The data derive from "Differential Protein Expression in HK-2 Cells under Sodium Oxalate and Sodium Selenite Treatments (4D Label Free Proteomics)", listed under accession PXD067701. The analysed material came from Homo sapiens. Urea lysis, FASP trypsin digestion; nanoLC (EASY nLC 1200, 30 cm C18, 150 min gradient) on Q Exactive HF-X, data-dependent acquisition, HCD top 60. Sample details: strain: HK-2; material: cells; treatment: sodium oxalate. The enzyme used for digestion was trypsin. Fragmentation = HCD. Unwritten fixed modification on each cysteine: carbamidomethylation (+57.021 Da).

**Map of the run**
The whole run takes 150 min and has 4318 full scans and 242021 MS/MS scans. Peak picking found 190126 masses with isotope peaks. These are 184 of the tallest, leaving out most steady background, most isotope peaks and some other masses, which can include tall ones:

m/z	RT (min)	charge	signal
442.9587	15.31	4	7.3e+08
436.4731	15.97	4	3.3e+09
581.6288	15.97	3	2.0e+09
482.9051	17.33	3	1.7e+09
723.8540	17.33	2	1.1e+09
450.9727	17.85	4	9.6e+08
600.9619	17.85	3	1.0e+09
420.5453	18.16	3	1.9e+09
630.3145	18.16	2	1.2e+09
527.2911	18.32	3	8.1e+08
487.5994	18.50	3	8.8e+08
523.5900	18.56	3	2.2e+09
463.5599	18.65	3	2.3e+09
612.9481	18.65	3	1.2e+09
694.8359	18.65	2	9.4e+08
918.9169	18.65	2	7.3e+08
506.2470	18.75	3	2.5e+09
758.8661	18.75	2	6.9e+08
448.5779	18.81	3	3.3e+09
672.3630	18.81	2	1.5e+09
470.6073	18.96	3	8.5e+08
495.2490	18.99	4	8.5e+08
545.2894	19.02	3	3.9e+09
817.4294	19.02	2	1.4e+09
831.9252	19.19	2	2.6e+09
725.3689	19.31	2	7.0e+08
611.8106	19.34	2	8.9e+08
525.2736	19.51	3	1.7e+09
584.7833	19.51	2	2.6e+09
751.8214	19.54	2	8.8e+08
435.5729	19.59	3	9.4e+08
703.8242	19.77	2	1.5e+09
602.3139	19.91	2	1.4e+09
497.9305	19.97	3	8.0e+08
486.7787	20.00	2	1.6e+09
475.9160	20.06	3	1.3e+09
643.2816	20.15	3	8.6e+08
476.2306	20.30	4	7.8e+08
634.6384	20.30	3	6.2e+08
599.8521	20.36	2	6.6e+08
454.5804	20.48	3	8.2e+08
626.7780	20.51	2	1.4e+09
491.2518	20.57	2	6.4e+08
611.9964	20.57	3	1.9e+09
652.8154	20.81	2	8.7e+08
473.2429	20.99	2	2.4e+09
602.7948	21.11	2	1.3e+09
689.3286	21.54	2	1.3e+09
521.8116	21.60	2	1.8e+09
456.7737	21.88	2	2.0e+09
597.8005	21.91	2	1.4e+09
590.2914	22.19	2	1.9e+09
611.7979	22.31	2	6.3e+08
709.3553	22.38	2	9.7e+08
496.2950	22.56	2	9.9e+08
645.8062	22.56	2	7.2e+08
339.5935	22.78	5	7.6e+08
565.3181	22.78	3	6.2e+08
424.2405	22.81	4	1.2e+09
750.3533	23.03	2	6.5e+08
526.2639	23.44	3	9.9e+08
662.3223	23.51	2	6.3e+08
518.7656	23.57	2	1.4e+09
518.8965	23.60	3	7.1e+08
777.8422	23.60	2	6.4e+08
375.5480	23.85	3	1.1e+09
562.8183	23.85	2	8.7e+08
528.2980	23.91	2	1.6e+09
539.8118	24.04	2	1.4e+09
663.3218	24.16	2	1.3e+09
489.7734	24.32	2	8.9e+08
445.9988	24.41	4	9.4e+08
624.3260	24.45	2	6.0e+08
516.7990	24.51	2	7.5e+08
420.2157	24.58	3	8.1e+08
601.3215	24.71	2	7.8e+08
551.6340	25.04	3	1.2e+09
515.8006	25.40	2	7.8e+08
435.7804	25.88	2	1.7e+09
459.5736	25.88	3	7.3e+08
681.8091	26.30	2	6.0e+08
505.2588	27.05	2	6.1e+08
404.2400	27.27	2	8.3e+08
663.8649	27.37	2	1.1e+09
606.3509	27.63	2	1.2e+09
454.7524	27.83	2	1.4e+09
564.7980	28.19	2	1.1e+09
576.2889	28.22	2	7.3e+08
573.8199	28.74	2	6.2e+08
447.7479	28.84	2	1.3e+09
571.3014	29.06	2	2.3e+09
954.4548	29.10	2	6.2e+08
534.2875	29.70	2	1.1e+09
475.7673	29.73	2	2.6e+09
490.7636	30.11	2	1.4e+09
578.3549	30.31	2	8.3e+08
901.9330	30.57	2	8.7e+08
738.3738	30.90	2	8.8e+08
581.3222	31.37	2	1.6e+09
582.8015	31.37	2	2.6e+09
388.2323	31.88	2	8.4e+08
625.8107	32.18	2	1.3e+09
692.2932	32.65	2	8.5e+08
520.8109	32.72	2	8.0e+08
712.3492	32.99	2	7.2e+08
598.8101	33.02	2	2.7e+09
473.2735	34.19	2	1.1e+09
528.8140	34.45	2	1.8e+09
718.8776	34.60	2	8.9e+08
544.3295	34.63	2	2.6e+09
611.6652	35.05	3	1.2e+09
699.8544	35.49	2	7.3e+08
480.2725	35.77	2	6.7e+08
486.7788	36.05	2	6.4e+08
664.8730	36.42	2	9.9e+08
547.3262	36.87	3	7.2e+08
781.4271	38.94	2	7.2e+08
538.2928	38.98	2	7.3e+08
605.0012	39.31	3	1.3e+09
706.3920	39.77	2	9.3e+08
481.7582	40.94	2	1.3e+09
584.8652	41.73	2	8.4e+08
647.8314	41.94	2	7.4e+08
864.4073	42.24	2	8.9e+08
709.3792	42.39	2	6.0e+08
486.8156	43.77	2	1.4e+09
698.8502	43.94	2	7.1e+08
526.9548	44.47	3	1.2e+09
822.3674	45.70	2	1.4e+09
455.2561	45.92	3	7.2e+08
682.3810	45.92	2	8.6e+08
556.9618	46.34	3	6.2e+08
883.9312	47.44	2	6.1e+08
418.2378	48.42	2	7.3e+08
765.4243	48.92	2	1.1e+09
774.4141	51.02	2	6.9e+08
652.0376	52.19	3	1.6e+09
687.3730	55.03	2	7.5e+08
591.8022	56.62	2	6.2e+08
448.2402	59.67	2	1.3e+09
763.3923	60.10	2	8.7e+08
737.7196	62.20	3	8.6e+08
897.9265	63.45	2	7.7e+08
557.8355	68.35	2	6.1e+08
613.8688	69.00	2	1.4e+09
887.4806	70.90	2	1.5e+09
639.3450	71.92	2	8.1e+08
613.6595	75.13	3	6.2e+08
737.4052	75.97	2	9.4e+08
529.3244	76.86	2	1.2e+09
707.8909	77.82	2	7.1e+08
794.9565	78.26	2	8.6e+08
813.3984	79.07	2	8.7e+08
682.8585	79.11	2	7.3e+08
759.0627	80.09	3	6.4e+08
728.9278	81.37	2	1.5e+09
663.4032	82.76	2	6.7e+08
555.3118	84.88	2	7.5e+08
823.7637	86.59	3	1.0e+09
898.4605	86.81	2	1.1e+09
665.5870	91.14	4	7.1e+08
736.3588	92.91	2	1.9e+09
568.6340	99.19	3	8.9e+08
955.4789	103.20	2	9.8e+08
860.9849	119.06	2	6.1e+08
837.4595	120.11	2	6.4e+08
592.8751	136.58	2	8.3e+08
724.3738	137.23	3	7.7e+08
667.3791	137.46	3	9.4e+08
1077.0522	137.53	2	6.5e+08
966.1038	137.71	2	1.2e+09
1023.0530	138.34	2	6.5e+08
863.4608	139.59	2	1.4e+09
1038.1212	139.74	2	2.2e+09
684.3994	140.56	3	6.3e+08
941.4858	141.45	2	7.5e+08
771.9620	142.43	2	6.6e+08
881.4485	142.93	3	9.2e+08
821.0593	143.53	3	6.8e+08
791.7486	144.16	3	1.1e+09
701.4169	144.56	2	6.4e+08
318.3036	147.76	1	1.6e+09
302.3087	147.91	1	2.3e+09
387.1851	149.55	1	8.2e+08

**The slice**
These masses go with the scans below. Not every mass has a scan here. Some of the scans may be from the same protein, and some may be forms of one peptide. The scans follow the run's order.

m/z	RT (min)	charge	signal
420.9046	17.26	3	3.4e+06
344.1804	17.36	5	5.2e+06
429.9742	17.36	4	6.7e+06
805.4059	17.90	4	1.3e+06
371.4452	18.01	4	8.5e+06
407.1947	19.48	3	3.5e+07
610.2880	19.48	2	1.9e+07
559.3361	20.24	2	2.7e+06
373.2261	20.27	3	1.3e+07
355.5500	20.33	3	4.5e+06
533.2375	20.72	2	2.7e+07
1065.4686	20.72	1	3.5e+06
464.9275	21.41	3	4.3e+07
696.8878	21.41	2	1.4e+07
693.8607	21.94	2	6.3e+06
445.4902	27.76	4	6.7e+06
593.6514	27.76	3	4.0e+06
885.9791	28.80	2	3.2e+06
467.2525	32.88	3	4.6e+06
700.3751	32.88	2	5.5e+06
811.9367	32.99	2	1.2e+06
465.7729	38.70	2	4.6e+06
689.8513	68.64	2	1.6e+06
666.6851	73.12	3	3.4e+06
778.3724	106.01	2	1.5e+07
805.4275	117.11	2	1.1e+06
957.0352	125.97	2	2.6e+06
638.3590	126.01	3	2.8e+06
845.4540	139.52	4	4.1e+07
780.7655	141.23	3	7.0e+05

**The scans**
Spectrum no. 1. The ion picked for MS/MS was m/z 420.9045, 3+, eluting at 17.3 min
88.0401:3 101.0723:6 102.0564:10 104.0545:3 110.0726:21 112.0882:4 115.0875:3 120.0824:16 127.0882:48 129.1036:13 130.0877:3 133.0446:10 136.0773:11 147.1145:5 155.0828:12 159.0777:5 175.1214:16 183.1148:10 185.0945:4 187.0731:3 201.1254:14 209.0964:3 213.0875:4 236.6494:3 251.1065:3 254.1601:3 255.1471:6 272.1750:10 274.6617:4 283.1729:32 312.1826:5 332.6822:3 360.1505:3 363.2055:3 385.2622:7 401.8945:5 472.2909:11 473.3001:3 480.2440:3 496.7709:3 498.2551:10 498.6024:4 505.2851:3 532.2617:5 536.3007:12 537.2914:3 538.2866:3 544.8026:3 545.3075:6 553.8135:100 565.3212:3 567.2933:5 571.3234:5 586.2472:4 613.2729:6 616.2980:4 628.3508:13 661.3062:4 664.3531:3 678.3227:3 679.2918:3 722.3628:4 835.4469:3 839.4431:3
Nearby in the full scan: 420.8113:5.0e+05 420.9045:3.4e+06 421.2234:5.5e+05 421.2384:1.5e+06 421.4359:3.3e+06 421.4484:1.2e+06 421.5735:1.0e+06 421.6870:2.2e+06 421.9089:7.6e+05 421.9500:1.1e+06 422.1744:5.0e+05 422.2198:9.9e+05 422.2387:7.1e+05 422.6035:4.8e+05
Peptide call: GPPR[+14.0157]GGPGGELPR
Estimated confidence: 0.90
Source protein: Eukaryotic translation initiation factor 4 gamma 1 (EIF4G1, Q04637)
Labelled peaks:
- E immonium, 102.06
- R-NH3 immonium, 112.09
- a(2), 127.09
- b(2), 155.08
- int GE-CO, 159.08
- y(1), 175.12
- int GE, 187.07
- y(2)-NH3, 255.15
- y(2), 272.18
- y(7)^2+, 363.21
- y(3), 385.26
- y(12)^3+, 401.89
- y(10)-NH3^2+, 496.77
- y(10)^2+, 505.29
- b(6), 536.30
- y(11)-H2O^2+, 544.80
- y(11)-NH3^2+, 545.31
- y(11)^2+, 553.81
- y(5), 571.32
- y(6), 628.35
- y(9), 839.44

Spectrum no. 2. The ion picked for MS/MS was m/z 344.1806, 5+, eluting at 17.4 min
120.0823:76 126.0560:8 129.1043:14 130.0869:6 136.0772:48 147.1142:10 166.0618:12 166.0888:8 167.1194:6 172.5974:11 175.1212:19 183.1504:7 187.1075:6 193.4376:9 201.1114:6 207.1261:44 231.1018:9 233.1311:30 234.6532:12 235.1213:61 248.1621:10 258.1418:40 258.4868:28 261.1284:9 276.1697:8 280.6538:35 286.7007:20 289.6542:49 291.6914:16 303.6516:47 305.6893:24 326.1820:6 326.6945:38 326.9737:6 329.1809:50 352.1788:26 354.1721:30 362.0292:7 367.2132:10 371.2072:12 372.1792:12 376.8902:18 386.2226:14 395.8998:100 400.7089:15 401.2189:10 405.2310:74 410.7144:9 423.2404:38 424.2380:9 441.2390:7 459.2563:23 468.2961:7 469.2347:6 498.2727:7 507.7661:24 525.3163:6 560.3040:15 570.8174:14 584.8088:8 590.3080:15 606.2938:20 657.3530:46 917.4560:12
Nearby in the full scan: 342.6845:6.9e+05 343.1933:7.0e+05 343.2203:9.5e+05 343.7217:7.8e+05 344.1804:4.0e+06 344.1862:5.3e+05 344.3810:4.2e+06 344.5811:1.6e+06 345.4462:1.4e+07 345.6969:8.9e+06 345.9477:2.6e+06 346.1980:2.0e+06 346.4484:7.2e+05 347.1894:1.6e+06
Peptide call: HPHPHPPPYPHFTR
Estimated confidence: 0.99
Source protein: Scaffold attachment factor B2 (SAFB2, Q14151)
Labelled peaks:
- F immonium, 120.08
- Y immonium, 136.08
- y(1), 175.12
- a(2), 207.13
- int PY-CO, 233.13
- b(2), 235.12
- int PY, 261.13
- y(2), 276.17
- y(4)^2+, 280.65
- b(5)^2+, 303.65
- y(5)^2+, 329.18
- b(6)^2+, 352.18
- b(3), 372.18
- b(7)^2+, 400.71
- y(3)-H2O, 405.23
- y(6)^2+, 410.71
- y(3), 423.24
- a(4), 441.24
- b(4), 469.23
- y(8)^2+, 507.77
- y(4), 560.30
- b(5), 606.29
- y(5), 657.35

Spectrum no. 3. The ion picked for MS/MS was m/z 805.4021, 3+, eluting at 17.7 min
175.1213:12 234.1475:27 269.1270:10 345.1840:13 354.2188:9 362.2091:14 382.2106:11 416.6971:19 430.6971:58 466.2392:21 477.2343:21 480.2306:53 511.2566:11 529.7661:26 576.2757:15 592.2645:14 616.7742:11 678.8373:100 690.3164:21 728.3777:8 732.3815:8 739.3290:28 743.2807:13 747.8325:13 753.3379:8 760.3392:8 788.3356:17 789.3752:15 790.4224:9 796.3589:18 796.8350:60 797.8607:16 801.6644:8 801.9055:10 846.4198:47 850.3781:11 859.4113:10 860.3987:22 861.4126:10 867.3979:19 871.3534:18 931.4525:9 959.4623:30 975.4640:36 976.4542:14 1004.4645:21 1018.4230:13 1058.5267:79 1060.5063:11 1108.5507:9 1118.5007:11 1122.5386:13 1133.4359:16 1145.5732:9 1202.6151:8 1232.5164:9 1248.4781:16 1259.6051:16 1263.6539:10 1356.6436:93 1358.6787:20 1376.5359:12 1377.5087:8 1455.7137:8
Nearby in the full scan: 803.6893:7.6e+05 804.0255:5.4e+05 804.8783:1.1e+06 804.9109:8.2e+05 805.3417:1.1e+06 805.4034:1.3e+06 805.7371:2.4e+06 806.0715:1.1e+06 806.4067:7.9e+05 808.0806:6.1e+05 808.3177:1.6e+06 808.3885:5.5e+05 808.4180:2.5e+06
Peptide call: AQGGHSQGHVVPGGGLEGGGVASQDR
Estimated confidence: 0.90
Source protein: Scaffold attachment factor B2 (SAFB2, Q14151)
Labelled peaks:
- y(1), 175.12
- int PGGG, 269.13
- int PGGGL, 382.21
- b(9)^2+, 430.70
- b(10)^2+, 480.23
- int PGGGLE, 511.26
- b(11)^2+, 529.77
- y(5), 576.28
- y(15)^2+, 678.84
- y(16)^2+, 728.38
- y(7), 732.38
- y(9), 846.42
- b(9), 860.40
- b(20)-H2O^2+, 861.41
- b(10), 959.46
- y(10), 975.46
- b(11), 1058.53
- y(12), 1145.57
- y(13), 1202.62
- y(14), 1259.61
- y(15), 1356.64
- y(16), 1455.71

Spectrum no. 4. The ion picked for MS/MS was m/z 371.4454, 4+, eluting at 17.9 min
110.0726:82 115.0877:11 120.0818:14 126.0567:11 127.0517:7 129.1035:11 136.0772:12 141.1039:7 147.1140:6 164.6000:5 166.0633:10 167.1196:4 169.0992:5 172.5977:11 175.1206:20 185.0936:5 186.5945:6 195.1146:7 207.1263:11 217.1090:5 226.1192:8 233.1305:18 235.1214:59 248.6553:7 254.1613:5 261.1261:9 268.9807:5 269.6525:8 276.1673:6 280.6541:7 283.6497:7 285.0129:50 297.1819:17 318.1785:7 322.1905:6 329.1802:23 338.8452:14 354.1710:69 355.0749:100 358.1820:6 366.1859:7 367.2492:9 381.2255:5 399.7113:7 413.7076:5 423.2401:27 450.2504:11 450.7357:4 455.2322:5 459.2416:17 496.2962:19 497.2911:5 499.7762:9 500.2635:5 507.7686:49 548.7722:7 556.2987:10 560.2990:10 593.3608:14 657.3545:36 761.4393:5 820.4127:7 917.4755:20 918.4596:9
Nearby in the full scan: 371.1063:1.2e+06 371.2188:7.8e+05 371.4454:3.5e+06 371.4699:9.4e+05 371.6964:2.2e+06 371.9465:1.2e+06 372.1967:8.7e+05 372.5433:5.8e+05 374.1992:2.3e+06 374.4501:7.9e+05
Compared with scan 2, the neutral mass is about 234.11 Da lighter. Shared peaks include scan 2's y(1), y(2), y(3), y(4), y(4)^2+, y(5), y(5)^2+ and y(8)^2+. Moved by the same mass, divided by the ion's charge: scan 2's b(5)^2+ to 186.59 (b(3)^2+ here), b(7)^2+ to 283.65 (b(5)^2+ here).
Peptide call: HPHPPPYPHFTR
Estimated confidence: 0.99
Source protein: Scaffold attachment factor B2 (SAFB2, Q14151)
Labelled peaks:
- H immonium, 110.07
- F immonium, 120.08
- Y immonium, 136.08
- int PP-CO, 167.12
- y(1), 175.12
- b(3)^2+, 186.59
- int PP, 195.11
- a(2), 207.13
- b(2)-H2O, 217.11
- b(4)-H2O^2+, 226.12
- int PY-CO, 233.13
- b(2), 235.12
- int PY, 261.13
- y(2), 276.17
- y(4)^2+, 280.65
- b(5)^2+, 283.65
- y(5)^2+, 329.18
- y(8)^3+, 338.85
- b(3)-H2O, 354.17
- int PPY, 358.18
- b(7)^2+, 413.71
- y(3), 423.24
- int PPPY, 455.23
- y(7)^2+, 459.24
- y(8)^2+, 507.77
- y(9)^2+, 556.30
- y(4), 560.30
- y(5), 657.35
- y(6), 820.41
- y(7), 917.48

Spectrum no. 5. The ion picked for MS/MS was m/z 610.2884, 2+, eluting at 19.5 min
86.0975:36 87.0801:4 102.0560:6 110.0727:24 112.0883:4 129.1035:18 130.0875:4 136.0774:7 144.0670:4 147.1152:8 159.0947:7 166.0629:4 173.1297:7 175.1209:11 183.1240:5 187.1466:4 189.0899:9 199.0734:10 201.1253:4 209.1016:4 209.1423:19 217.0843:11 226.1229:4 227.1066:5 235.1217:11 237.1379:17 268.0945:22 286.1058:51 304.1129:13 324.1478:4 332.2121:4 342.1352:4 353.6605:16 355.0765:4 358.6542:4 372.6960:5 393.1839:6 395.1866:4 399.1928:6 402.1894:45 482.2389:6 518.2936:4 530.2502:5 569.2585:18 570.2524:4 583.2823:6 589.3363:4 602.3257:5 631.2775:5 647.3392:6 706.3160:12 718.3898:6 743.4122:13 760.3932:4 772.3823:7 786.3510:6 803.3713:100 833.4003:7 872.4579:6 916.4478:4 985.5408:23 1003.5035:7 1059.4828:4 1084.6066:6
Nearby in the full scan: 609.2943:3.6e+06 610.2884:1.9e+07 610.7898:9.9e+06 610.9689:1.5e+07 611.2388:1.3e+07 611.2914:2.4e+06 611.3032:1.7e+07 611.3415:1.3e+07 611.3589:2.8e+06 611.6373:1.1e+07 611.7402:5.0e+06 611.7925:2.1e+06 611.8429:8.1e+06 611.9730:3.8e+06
Peptide call: DTSLPHSCFR
Estimated confidence: 0.99
Source protein: Unconventional myosin-Ib (MYO1B, O43795)
Labelled peaks:
- L/I immonium, 86.10
- H immonium, 110.07
- R-NH3 immonium, 112.09
- int SL-CO, 173.13
- y(1), 175.12
- a(2), 189.09
- b(2)-H2O, 199.07
- int SL, 201.13
- b(2), 217.08
- int PH, 235.12
- b(3)-H2O, 286.11
- y(5)^2+, 353.66
- y(6)-H2O^2+, 393.18
- b(4)-H2O, 399.19
- y(6)^2+, 402.19
- y(4), 569.26
- y(5), 706.32
- y(6)-NH3, 786.35
- y(6), 803.37
- y(7), 916.45

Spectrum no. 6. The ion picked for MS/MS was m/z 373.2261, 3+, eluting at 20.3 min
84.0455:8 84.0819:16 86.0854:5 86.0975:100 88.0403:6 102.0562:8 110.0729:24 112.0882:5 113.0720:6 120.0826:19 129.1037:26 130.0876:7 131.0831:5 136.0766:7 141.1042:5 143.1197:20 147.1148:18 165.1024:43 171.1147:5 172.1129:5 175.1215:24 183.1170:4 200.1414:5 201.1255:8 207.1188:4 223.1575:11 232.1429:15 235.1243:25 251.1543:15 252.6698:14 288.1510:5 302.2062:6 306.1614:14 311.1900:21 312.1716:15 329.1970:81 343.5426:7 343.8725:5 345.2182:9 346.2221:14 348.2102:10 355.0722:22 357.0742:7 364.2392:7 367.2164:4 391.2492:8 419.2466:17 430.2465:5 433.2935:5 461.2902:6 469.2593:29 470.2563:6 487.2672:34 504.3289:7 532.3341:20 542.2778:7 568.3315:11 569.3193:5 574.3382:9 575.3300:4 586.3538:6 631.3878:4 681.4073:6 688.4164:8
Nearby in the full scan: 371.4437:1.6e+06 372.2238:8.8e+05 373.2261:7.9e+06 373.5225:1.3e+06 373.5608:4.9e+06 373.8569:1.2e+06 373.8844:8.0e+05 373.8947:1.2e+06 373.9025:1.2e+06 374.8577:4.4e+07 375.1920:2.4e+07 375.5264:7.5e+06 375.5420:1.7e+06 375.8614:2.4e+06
Peptide call: APHIIVGTPGR
Estimated confidence: 0.99
Source protein: Eukaryotic initiation factor 4A-I (EIF4A1, P60842)
Labelled peaks:
- L/I immonium, 86.10
- H immonium, 110.07
- R-NH3 immonium, 112.09
- a(2), 141.10
- y(3)^2+, 165.10
- y(1), 175.12
- int HI-CO, 223.16
- y(2), 232.14
- int PH, 235.12
- int HI, 251.15
- b(3)-H2O, 288.15
- b(3), 306.16
- y(3)-NH3, 312.17
- y(3), 329.20
- int PHI, 348.21
- int HII, 364.24
- parent-H2O^3+, 367.22
- a(4), 391.25
- b(4), 419.25
- y(4), 430.25
- int PHII, 461.29
- y(5)-H2O, 469.26
- y(5), 487.27
- b(5), 532.33
- y(6)-H2O, 568.33
- y(6)-NH3, 569.32
- y(7)-H2O, 681.41
- b(7), 688.42

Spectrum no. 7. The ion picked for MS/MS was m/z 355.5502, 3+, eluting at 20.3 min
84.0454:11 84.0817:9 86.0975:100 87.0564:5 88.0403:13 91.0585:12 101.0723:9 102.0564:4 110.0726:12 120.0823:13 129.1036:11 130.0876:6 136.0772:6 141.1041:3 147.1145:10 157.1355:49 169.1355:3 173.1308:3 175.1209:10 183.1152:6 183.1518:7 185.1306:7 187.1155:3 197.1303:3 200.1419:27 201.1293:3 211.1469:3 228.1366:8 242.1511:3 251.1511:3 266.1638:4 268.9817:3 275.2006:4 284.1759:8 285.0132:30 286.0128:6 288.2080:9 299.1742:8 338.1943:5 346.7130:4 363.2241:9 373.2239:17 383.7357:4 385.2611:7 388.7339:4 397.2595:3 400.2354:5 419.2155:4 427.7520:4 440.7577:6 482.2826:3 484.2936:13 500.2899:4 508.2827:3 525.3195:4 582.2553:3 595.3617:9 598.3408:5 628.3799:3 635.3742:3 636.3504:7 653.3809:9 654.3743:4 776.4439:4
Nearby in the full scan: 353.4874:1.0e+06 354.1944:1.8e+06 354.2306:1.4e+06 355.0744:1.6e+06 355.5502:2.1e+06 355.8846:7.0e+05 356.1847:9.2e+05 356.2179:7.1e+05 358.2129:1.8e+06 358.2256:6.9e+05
Peptide call: unknown

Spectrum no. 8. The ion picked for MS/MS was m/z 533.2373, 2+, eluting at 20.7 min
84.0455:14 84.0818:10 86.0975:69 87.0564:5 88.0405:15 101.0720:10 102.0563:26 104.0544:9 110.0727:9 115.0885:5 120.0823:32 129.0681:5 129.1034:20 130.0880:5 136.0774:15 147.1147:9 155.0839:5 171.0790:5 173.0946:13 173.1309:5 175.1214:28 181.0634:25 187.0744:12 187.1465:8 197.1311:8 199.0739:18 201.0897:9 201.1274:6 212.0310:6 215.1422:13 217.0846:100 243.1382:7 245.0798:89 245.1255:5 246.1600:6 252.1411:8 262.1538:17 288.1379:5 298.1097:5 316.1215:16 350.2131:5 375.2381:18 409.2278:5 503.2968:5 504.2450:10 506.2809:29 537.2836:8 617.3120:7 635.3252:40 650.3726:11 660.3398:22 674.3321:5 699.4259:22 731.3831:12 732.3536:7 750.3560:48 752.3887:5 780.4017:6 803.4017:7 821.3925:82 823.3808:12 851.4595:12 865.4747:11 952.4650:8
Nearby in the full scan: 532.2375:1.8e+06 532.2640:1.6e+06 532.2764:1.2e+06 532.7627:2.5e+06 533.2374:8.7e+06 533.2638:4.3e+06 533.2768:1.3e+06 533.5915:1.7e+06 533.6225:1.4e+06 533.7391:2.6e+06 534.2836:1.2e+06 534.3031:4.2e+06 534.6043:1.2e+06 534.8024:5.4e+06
Peptide call: DEADEMLSR
Estimated confidence: 0.99
Source protein: Eukaryotic initiation factor 4A-I (EIF4A1, P60842) (or a close relative)
Labelled peaks:
- E-H2O immonium, 84.05
- L/I immonium, 86.10
- a(1), 88.04
- E immonium, 102.06
- M immonium, 104.05
- int EA-CO, 173.09
- int LS-CO, 173.13
- y(1), 175.12
- int AD, 187.07
- int EA, 201.09
- int LS, 201.13
- a(2), 217.08
- b(2), 245.08
- y(2)-NH3, 245.13
- y(2), 262.15
- b(3)-H2O, 298.11
- b(3), 316.12
- y(3), 375.24
- y(4), 506.28
- y(5)-H2O, 617.31
- y(5), 635.33
- y(6), 750.36
- y(7), 821.39

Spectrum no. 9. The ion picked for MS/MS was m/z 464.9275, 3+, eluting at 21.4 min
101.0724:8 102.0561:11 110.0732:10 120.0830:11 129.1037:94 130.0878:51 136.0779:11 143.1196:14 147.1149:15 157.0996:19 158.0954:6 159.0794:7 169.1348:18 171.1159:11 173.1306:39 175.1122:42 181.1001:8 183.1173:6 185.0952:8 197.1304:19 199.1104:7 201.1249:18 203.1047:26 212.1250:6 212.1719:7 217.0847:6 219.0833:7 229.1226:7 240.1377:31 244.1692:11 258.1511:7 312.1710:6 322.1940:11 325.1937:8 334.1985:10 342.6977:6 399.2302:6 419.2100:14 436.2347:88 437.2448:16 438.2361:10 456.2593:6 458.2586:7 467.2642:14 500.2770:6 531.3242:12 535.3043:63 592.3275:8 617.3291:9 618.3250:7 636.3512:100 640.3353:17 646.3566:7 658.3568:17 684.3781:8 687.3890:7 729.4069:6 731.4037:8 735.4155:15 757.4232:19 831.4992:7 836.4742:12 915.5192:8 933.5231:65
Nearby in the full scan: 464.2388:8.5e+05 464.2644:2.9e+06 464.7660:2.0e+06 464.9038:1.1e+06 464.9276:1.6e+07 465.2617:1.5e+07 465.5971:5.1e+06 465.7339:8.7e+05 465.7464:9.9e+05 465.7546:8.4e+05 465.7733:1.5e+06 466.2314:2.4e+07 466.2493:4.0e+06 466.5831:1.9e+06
Peptide call: TTEKPTVTVNFR
Estimated confidence: 0.99
Source protein: Eukaryotic translation initiation factor 4 gamma 1 (EIF4G1, Q04637)
Labelled peaks:
- E immonium, 102.06
- F immonium, 120.08
- y(1)-NH3, 158.10
- int PT-CO, 171.12
- int TV-CO, 173.13
- a(2), 175.11
- int PT-H2O, 181.10
- b(2)-H2O, 185.10
- int PT, 199.11
- int TV, 201.12
- b(2), 203.10
- y(2), 322.19
- int PTVT, 399.23
- y(3)-NH3, 419.21
- y(3), 436.23
- y(8)-H2O^2+, 458.26
- y(8)^2+, 467.26
- y(4), 535.30
- y(5), 636.35
- b(6)-H2O, 640.34
- y(11)^2+, 646.36
- b(6), 658.36
- y(6), 735.42
- b(7), 757.42
- y(7), 836.47
- y(8)-H2O, 915.52
- y(8), 933.52

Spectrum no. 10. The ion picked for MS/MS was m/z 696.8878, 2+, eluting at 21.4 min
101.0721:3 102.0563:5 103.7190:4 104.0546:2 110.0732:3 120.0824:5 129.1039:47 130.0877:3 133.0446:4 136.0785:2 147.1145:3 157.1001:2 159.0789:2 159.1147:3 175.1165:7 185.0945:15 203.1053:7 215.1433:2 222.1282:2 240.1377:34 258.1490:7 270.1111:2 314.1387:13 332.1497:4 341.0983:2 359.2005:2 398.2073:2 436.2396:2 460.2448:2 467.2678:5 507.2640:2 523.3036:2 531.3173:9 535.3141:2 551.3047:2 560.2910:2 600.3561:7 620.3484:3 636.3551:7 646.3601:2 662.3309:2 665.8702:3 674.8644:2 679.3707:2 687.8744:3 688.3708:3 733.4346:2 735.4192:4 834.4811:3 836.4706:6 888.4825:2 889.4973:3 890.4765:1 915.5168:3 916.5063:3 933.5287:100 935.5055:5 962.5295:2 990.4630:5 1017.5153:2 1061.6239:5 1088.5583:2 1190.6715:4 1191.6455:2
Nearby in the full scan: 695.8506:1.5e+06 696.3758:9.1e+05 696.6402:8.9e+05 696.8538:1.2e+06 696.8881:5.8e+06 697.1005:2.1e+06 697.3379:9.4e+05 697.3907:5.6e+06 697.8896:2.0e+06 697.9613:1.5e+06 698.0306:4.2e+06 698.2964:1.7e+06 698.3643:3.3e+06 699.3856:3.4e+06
The same neutral mass as scan 9, at another charge and at about the same time. Recurring here: that scan's y(3), y(4), y(5), y(6), y(7), y(8), y(8)^2+ and y(11)^2+.
Peptide call: TTEKPTVTVNFR
Estimated confidence: 0.99
Source protein: Eukaryotic translation initiation factor 4 gamma 1 (EIF4G1, Q04637)
Labelled peaks:
- E immonium, 102.06
- F immonium, 120.08
- b(2)-H2O, 185.09
- b(2), 203.11
- int EK-H2O, 240.14
- int EK, 258.15
- b(3)-H2O, 314.14
- b(3), 332.15
- y(3), 436.24
- b(4), 460.24
- y(8)^2+, 467.27
- y(9)^2+, 531.32
- y(4), 535.31
- y(5), 636.36
- y(11)^2+, 646.36
- parent-H2O^2+, 687.87
- parent-NH3^2+, 688.37
- y(6), 735.42
- y(7), 836.47
- y(8)-H2O, 915.52
- y(8)-NH3, 916.51
- y(8), 933.53
- y(9), 1061.62
- y(10), 1190.67

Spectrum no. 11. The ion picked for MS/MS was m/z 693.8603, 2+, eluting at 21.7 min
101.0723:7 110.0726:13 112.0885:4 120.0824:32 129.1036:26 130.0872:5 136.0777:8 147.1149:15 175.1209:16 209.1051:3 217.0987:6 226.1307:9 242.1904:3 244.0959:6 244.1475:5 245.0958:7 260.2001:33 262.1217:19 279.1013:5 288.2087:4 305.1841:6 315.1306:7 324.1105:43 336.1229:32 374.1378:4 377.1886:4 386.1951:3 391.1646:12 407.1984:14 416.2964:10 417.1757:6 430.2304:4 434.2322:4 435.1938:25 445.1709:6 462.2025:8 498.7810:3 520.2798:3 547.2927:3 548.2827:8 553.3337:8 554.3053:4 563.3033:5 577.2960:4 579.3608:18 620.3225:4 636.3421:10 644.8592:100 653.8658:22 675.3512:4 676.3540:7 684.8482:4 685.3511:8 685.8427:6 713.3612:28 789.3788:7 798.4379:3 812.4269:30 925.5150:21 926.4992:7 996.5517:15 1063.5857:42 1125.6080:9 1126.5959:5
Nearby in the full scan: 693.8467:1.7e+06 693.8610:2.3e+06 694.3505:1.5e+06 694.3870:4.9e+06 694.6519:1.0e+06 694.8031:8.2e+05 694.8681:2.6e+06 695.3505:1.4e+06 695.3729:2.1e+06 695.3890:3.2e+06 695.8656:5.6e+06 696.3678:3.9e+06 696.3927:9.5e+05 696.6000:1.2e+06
Peptide call: FNEALVCHQIR
Estimated confidence: 0.99
Source protein: Unconventional myosin-Ib (MYO1B, O43795)
Labelled peaks:
- Q immonium, 101.07
- H immonium, 110.07
- R-NH3 immonium, 112.09
- F immonium, 120.08
- y(1), 175.12
- b(2)-NH3, 245.10
- b(2), 262.12
- y(2), 288.21
- b(3)-NH3, 374.14
- b(3), 391.16
- b(4)-NH3, 445.17
- b(4), 462.20
- y(8)^2+, 498.78
- y(4), 553.33
- y(9)-H2O^2+, 554.31
- y(9)^2+, 563.30
- y(10)^2+, 620.32
- parent-H2O^2+, 684.85
- parent-NH3^2+, 685.35
- y(5), 713.36
- y(6), 812.43
- y(7), 925.52
- y(8), 996.55
- y(9), 1125.61

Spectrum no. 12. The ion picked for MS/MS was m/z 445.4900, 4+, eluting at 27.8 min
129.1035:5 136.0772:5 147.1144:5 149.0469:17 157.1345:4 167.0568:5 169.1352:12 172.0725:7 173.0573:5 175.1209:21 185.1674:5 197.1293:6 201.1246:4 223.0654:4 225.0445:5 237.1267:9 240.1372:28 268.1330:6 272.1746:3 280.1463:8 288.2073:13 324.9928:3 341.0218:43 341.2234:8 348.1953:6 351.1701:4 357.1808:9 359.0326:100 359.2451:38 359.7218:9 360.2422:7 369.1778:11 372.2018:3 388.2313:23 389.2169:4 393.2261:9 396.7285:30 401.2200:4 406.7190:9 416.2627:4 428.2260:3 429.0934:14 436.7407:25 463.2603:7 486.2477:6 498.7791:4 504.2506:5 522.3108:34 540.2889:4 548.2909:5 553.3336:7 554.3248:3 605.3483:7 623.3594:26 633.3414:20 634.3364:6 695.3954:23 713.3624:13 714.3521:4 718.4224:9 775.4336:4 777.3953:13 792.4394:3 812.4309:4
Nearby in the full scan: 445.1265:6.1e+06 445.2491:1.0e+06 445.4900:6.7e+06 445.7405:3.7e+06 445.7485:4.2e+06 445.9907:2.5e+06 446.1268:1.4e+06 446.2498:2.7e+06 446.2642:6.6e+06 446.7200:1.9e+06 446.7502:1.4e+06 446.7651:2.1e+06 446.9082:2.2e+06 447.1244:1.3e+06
Relative to scan 11, the neutral mass is about 392.22 Da heavier. Shared peaks include that scan's y(1), y(2), y(4), y(5), y(6) and y(8)^2+.
Peptide call: AAHIFNEALVCHQIR
Estimated confidence: 0.90
Source protein: Unconventional myosin-Ib (MYO1B, O43795)
Labelled peaks:
- y(1), 175.12
- b(3), 280.15
- y(2), 288.21
- y(5)^2+, 357.18
- b(4), 393.23
- y(6)^2+, 406.72
- y(3), 416.26
- y(7)^2+, 463.26
- y(8)^2+, 498.78
- b(5), 540.29
- y(4), 553.33
- y(5), 713.36
- y(6), 812.43

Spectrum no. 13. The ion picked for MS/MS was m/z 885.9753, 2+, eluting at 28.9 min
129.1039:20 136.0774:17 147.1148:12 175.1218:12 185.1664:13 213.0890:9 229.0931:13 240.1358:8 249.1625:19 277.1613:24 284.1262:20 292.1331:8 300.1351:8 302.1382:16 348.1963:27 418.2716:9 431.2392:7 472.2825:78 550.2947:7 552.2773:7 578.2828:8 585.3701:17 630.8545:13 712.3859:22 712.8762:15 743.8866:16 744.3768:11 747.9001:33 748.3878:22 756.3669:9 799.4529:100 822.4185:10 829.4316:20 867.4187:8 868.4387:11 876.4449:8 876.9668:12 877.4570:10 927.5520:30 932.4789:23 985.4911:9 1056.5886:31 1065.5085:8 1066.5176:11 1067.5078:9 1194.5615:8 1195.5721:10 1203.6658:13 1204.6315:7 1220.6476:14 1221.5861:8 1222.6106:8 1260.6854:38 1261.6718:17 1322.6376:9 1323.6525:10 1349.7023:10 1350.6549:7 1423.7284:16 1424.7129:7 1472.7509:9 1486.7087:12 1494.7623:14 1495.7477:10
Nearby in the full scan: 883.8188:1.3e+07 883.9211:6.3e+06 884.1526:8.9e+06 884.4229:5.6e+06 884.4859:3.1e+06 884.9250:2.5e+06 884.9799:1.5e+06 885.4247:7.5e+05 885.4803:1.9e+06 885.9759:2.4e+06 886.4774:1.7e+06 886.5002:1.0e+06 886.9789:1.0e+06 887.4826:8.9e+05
Peptide call: IYAYGFEKPSAIQQR
Estimated confidence: 0.99
Source protein: Eukaryotic initiation factor 4A-I (EIF4A1, P60842) (or a close relative)
Labelled peaks:
- Y immonium, 136.08
- y(1), 175.12
- a(2), 249.16
- b(2), 277.16
- int AYG, 292.13
- b(3), 348.20
- y(3), 431.24
- y(11)^2+, 630.85
- y(12)^2+, 712.39
- y(13)^2+, 747.90
- y(7), 799.45
- y(14)^2+, 829.43
- parent-H2O^2+, 876.97
- parent-NH3^2+, 877.46
- y(8), 927.55
- y(9), 1056.59
- y(10), 1203.67
- y(11), 1260.69
- y(12), 1423.73

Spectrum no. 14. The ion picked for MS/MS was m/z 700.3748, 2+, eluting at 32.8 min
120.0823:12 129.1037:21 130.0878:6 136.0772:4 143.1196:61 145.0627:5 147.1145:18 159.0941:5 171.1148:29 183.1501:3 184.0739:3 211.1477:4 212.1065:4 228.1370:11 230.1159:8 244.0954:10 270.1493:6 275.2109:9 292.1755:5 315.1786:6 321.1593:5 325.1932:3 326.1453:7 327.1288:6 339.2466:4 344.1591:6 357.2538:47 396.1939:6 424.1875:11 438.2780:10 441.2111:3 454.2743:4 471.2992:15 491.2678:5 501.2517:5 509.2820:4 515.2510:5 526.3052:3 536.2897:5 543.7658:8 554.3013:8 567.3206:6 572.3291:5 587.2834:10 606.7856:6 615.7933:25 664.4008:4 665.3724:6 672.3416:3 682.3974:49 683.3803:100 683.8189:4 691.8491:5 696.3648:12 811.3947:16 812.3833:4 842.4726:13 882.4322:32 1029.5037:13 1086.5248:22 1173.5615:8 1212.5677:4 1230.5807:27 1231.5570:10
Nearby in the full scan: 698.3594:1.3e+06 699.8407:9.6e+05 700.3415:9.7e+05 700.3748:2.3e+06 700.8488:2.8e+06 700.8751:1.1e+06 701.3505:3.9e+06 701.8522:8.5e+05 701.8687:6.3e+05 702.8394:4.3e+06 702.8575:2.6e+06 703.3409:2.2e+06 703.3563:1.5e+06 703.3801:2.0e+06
Peptide call: DQWKPLNLEEK
Estimated confidence: 0.25
Other candidates: something unlisted 0.75
Source protein: Eukaryotic translation initiation factor 4 gamma 1 (EIF4G1, Q04637), if the peptide is right
Labelled peaks:
- y(1)-H2O, 129.10
- y(1)-NH3, 130.09
- y(1), 147.11
- W immonium, 159.09
- b(2), 244.10
- y(4)-NH3, 501.25
- parent-NH3^2+, 691.85
- y(7), 842.47
- b(7), 882.43

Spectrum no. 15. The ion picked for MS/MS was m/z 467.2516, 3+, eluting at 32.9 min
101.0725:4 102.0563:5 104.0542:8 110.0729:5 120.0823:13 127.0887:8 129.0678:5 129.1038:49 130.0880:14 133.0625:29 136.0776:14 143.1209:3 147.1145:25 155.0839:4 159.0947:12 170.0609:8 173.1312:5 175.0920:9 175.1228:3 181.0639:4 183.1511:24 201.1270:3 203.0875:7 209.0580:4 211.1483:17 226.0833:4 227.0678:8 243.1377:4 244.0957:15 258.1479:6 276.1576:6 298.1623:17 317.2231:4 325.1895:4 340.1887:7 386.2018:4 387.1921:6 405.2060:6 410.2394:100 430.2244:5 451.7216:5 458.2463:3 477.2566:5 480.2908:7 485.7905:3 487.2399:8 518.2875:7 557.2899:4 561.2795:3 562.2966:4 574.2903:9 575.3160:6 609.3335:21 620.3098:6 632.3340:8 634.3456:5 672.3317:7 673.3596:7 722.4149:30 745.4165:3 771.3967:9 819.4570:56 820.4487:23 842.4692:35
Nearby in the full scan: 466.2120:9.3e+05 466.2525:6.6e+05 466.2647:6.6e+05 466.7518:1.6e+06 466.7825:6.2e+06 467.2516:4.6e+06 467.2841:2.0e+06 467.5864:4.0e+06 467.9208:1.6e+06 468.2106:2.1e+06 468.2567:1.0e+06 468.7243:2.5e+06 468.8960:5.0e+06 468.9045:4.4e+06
Peptide call: DQWKPLNLEEK
Estimated confidence: 0.99
Source protein: Eukaryotic translation initiation factor 4 gamma 1 (EIF4G1, Q04637)
Labelled peaks:
- Q immonium, 101.07
- E immonium, 102.06
- y(1)-H2O, 129.10
- y(1)-NH3, 130.09
- y(1), 147.11
- W immonium, 159.09
- b(2)-H2O, 226.08
- b(2)-NH3, 227.07
- b(2), 244.10
- y(2)-H2O, 258.15
- y(2), 276.16
- int PLN, 325.19
- y(3)-H2O, 387.19
- y(3), 405.21
- y(8)^2+, 485.79
- y(4), 518.29
- y(5), 632.33
- y(10)-NH3^2+, 634.35
- y(6), 745.42
- y(7), 842.47

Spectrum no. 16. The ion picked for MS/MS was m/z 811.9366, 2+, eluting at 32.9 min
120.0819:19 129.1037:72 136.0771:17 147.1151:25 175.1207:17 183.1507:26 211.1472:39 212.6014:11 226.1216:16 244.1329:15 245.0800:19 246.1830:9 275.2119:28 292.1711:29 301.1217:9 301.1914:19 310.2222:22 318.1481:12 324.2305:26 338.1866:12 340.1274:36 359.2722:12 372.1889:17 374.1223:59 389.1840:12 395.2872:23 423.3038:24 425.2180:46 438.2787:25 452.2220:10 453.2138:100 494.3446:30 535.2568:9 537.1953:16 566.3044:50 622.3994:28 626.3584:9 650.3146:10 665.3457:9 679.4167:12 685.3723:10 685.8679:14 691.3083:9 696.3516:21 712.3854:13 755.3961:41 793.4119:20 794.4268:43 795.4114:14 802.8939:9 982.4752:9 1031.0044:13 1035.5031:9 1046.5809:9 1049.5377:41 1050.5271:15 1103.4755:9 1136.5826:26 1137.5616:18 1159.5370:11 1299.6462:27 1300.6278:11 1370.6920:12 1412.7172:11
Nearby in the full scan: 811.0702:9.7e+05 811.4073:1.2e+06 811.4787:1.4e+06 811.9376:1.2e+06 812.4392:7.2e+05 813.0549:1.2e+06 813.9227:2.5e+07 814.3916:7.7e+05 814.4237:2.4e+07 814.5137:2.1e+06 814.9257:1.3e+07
Peptide call: LPIYSPEKVEEYR
Estimated confidence: 0.99
Source protein: Unconventional myosin-Ib (MYO1B, O43795)
Labelled peaks:
- Y immonium, 136.08
- y(1), 175.12
- a(2), 183.15
- b(2), 211.15
- b(3), 324.23
- y(2), 338.19
- y(10)^2+, 650.31
- y(12)^2+, 755.40
- y(8), 1049.54
- y(9), 1136.58
- y(10), 1299.65
- y(11), 1412.72

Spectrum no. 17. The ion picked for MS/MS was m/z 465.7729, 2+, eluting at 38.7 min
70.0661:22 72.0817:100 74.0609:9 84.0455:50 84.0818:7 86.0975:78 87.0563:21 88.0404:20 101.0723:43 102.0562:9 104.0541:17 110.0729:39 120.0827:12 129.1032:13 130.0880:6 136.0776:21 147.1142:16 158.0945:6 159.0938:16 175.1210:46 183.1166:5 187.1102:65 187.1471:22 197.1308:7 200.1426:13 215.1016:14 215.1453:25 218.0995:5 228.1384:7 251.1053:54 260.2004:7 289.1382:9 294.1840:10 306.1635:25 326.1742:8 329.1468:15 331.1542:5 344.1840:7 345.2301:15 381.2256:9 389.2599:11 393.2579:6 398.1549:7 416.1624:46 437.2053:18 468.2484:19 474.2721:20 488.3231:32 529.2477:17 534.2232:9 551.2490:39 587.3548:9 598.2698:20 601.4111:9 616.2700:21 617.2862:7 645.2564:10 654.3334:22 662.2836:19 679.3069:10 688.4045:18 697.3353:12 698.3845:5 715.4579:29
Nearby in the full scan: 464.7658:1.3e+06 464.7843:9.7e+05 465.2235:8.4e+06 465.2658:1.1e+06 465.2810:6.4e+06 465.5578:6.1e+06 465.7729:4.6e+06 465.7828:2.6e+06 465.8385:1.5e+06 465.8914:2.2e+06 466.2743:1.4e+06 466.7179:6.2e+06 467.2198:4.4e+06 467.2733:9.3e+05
Peptide call: TIEIEGLR
Estimated confidence: 0.65
Other candidates: something unlisted 0.35
Labelled peaks:
- a(1), 74.06
- E-H2O immonium, 84.05
- L/I immonium, 86.10
- E immonium, 102.06
- y(1)-NH3, 158.09
- y(1), 175.12
- a(2), 187.15
- b(2)-H2O, 197.13
- b(2), 215.15
- y(5)^2+, 294.18
- b(3)-H2O, 326.17
- b(3), 344.18
- y(3), 345.23
- y(4), 474.27
- y(5), 587.35
- y(6)-H2O, 698.38

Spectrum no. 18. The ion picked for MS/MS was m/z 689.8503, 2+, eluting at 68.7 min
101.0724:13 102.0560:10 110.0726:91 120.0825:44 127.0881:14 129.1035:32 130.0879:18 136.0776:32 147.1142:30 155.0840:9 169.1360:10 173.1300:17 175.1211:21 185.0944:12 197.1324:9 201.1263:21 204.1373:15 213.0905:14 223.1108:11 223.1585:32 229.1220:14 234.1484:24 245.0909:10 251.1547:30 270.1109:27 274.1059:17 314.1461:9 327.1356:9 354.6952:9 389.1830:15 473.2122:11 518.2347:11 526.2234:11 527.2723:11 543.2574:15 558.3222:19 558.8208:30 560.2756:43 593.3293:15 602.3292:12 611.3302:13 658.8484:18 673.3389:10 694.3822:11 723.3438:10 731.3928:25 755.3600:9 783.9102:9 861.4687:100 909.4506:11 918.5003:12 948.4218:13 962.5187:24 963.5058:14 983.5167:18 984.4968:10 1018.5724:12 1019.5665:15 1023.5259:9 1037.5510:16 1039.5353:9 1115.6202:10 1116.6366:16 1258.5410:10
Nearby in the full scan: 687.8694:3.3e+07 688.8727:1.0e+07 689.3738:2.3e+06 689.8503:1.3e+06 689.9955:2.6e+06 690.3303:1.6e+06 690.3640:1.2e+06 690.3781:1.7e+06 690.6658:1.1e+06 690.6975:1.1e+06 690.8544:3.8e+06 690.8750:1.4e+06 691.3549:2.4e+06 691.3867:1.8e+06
Peptide call: GPDFTPSFANLGR
Estimated confidence: 0.70
Other candidates: something unlisted 0.30
Source protein: Eukaryotic translation initiation factor 4 gamma 1 (EIF4G1, Q04637), if the peptide is right
Labelled peaks:
- F immonium, 120.08
- a(2), 127.09
- b(2), 155.08
- y(1), 175.12
- b(3), 270.11
- b(5), 518.23
- y(8), 861.47
- y(9), 962.52

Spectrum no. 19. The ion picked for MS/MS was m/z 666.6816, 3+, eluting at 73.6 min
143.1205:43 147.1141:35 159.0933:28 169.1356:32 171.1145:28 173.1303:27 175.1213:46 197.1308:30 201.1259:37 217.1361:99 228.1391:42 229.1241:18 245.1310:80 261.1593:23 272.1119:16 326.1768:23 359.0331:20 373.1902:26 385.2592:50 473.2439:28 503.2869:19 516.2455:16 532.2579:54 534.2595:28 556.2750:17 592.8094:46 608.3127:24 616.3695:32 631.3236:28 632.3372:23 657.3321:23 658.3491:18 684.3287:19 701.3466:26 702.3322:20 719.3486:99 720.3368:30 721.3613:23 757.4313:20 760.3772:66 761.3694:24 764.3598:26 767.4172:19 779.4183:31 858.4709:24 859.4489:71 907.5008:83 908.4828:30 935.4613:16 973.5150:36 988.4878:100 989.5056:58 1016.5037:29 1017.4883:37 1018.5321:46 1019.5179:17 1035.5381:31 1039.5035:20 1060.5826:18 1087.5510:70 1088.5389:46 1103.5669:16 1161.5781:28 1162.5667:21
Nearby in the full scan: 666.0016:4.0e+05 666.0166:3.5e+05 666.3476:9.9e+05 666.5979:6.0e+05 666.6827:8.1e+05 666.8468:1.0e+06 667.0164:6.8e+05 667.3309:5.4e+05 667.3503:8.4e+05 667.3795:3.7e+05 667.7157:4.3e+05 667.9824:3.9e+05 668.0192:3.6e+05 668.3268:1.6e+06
Peptide call: YPSSVGQPFQGAYLEINK
Estimated confidence: 0.99
Source protein: Unconventional myosin-Ib (MYO1B, O43795)
Labelled peaks:
- y(1), 147.11
- y(2), 261.16
- int QPF, 373.19
- y(4), 503.29
- b(5)-H2O, 516.25
- b(5), 534.26
- int PSSVGQ, 556.28
- y(5), 616.37
- y(11)-H2O^2+, 631.32
- b(7), 719.35
- y(6), 779.42
- y(8), 907.50
- y(9)-NH3, 1018.53
- y(9), 1035.54

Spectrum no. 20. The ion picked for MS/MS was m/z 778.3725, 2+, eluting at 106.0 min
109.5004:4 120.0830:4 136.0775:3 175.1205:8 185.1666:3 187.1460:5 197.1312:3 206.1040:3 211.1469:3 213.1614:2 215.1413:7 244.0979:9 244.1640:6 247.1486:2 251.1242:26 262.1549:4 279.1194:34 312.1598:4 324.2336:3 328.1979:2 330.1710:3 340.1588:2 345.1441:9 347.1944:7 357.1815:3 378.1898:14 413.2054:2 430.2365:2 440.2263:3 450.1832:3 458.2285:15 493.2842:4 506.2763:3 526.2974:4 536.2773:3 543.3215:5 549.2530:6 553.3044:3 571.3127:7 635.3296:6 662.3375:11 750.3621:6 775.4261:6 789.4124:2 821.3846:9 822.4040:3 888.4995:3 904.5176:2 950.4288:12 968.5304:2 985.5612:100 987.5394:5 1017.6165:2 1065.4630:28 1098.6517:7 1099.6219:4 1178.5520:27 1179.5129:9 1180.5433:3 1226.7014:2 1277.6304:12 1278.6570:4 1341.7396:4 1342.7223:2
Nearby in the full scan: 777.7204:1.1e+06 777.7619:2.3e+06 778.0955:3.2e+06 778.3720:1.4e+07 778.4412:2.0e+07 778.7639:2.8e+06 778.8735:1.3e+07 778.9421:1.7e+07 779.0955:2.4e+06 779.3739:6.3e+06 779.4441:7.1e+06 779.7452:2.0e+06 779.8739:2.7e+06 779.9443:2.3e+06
Relative to scan 8, the neutral mass is about 490.27 Da heavier. Shared peaks include that scan's y(1), y(2), y(4), y(5), y(6) and y(7).
Peptide call: MFVLDEADEMLSR
Estimated confidence: 0.99
Source protein: Eukaryotic initiation factor 4A-I (EIF4A1, P60842) (or a close relative)
Labelled peaks:
- F immonium, 120.08
- y(1), 175.12
- a(2), 251.12
- y(2), 262.15
- b(2), 279.12
- b(3), 378.19
- y(4), 506.28
- y(5), 635.33
- y(6), 750.36
- y(7), 821.38
- y(8), 950.43
- y(9), 1065.46
- y(10), 1178.55
- y(11), 1277.63
Probable co-eluting peptide: LTDQLPLIIVCDR (2+), giving b(2) 215.14, b(3) 330.17, y(3) 450.18, b(4) 458.23, y(4) 549.25, b(5) 571.31, y(5) 662.34, y(6) 775.43, y(8) 985.56, y(9) 1098.65, y(10) 1226.70, y(11) 1341.74

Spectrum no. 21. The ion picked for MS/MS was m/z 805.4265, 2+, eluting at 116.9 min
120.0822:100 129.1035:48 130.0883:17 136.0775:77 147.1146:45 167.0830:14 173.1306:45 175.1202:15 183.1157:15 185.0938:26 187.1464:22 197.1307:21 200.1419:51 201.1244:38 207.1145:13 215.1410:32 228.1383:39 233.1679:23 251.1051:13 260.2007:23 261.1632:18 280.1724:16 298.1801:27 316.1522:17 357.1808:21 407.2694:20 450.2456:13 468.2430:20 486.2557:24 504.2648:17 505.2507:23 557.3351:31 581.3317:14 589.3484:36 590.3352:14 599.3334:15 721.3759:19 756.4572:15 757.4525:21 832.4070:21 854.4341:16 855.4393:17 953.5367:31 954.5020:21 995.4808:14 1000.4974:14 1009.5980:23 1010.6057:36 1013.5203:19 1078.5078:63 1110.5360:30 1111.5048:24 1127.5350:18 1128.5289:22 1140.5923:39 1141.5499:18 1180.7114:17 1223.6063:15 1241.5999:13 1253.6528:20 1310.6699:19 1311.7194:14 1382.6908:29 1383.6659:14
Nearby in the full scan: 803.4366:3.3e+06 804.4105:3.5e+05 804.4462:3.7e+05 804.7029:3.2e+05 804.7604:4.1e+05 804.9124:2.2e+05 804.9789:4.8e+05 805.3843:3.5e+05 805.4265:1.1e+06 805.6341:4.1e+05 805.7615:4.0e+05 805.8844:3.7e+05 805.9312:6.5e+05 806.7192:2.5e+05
Peptide call: NIEISDEFLVQFR
Estimated confidence: 0.30
Other candidates: something unlisted 0.70
Source protein: Unconventional myosin-Ib (MYO1B, O43795), if the peptide is right
Labelled peaks:
- F immonium, 120.08
- y(1), 175.12
- a(2), 200.14
- b(2), 228.14
- b(3), 357.18
- y(3), 450.25
- y(10), 1253.65
- y(11), 1382.69

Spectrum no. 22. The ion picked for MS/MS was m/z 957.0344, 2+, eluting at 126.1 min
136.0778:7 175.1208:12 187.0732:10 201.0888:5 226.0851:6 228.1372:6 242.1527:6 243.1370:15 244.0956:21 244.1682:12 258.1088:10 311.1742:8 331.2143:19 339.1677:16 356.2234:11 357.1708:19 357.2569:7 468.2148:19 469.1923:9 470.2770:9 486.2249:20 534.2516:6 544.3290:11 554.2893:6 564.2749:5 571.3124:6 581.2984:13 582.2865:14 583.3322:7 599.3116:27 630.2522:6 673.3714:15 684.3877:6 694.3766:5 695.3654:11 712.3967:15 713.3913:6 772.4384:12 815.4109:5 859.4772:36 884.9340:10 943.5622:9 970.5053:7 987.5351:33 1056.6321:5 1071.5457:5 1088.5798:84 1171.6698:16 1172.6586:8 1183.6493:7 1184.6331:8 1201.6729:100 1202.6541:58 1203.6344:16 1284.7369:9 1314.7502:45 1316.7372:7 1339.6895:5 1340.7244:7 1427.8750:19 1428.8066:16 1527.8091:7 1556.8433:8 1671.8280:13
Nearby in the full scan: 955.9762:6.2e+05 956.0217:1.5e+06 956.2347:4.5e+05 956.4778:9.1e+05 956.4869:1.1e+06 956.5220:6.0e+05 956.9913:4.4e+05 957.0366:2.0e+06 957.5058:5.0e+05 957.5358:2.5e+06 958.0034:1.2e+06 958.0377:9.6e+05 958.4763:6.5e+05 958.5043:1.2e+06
Peptide call: ENLELILTQSVENVGVR
Estimated confidence: 0.99
Source protein: Large ribosomal subunit protein bL9m (MRPL9, Q9BYD2)
Labelled peaks:
- y(1), 175.12
- b(2)-H2O, 226.09
- int NL, 228.14
- int LE, 243.14
- b(2), 244.10
- y(3), 331.21
- b(3)-H2O, 339.17
- int LEL, 356.22
- b(4)-H2O, 468.21
- b(4)-NH3, 469.19
- b(4), 486.22
- y(5), 544.33
- a(5), 571.31
- b(5)-H2O, 581.30
- b(5)-NH3, 582.29
- b(5), 599.31
- y(6), 673.37
- b(6)-H2O, 694.38
- b(6)-NH3, 695.37
- b(6), 712.40
- y(7), 772.44
- y(8), 859.48
- y(9)-NH3, 970.51
- y(9), 987.54
- y(10)-NH3, 1071.55
- y(10), 1088.58
- y(11)-H2O, 1183.65
- y(11)-NH3, 1184.63
- y(11), 1201.67
- y(12), 1314.75

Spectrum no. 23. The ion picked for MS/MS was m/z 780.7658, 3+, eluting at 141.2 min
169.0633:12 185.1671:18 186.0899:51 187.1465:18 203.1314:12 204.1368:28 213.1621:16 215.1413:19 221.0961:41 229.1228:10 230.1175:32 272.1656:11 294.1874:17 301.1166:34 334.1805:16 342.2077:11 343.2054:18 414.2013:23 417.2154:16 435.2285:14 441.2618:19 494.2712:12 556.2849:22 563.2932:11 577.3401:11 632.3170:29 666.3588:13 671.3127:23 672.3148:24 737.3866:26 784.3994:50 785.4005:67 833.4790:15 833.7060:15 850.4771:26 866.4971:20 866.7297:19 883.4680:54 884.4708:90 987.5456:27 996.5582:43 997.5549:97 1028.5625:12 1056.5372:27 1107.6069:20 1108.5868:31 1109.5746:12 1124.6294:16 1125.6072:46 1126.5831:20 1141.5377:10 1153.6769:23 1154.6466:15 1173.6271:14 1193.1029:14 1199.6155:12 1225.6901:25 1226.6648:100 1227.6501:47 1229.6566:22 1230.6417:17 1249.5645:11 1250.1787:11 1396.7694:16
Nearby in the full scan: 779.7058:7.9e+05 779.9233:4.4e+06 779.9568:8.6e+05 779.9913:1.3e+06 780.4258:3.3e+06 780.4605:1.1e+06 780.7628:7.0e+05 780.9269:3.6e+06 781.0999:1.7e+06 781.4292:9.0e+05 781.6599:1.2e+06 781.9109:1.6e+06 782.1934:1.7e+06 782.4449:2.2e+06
Peptide call: EFGLLKPTSARSGLAESSSKFK
Estimated confidence: 0.25
Other candidates: LEVGMKNNVKWELNPEIVAR isolated at M+1 0.15; LEVGMKNNVKWELN[+0.9840]PEIVAR 0.05; something unlisted 0.55
Labelled peaks, assuming the first:
- y(3)-NH3^2+, 203.13
- y(6)-NH3, 666.36
- y(8), 883.47

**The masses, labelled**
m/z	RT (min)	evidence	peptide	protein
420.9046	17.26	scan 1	GPPR[+14.0157]GGPGGELPR	EIF4G1
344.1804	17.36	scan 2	HPHPHPPPYPHFTR	SAFB2
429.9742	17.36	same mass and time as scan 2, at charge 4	HPHPHPPPYPHFTR	SAFB2
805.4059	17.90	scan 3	AQGGHSQGHVVPGGGLEGGGVASQDR	SAFB2
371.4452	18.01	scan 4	HPHPPPYPHFTR	SAFB2
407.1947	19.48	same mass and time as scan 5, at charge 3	DTSLPHSCFR	MYO1B
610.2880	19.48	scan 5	DTSLPHSCFR	MYO1B
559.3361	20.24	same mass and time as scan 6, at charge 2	APHIIVGTPGR	EIF4A1
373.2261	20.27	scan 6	APHIIVGTPGR	EIF4A1
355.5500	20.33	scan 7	unknown	-
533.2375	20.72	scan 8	DEADEMLSR	EIF4A1 (or a close relative)
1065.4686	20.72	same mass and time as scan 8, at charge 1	DEADEMLSR	EIF4A1 (or a close relative)
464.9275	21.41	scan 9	TTEKPTVTVNFR	EIF4G1
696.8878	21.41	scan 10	TTEKPTVTVNFR	EIF4G1
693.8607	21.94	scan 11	FNEALVCHQIR	MYO1B
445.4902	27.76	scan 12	AAHIFNEALVCHQIR	MYO1B
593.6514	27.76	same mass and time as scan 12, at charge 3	AAHIFNEALVCHQIR	MYO1B
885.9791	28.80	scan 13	IYAYGFEKPSAIQQR	EIF4A1 (or a close relative)
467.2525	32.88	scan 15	DQWKPLNLEEK	EIF4G1
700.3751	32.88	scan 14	DQWKPLNLEEK (only a guess)	EIF4G1, if the peptide is right
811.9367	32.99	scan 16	LPIYSPEKVEEYR	MYO1B
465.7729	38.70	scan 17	TIEIEGLR (uncertain)	-
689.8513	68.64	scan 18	GPDFTPSFANLGR (uncertain)	EIF4G1, if the peptide is right
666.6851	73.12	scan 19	YPSSVGQPFQGAYLEINK	MYO1B
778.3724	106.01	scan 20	MFVLDEADEMLSR	EIF4A1 (or a close relative)
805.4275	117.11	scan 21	NIEISDEFLVQFR (only a guess)	MYO1B, if the peptide is right
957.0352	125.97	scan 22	ENLELILTQSVENVGVR	MRPL9
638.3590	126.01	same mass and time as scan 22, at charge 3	ENLELILTQSVENVGVR	MRPL9
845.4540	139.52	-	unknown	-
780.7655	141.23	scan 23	EFGLLKPTSARSGLAESSSKFK (only a guess)	-

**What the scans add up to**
- Scans 1, 9, 10 and 15: 3 peptides of Eukaryotic translation initiation factor 4 gamma 1 (EIF4G1, Q04637). These scans cover residues 599-609, 682-694 and 829-840 of its 1599 residues. Scans 14 and 18 may belong here too.
- Scans 2, 3 and 4: 3 peptides of Scaffold attachment factor B2 (SAFB2, Q14151). These scans cover residues 907-932 and 938-951 of its 953 residues.
- Scans 5, 11, 12, 16 and 19: 5 peptides of Unconventional myosin-Ib (MYO1B, O43795). These scans cover residues 61-73, 502-511, 603-617 and 955-972 of its 1136 residues. Scan 21 may belong here too.
- Scans 6, 8, 13 and 20: 4 peptides of Eukaryotic initiation factor 4A-I (EIF4A1, P60842). These scans cover residues 47-61, 151-161 and 178-190 of its 406 residues. 3 of the peptides could also come from a close relative.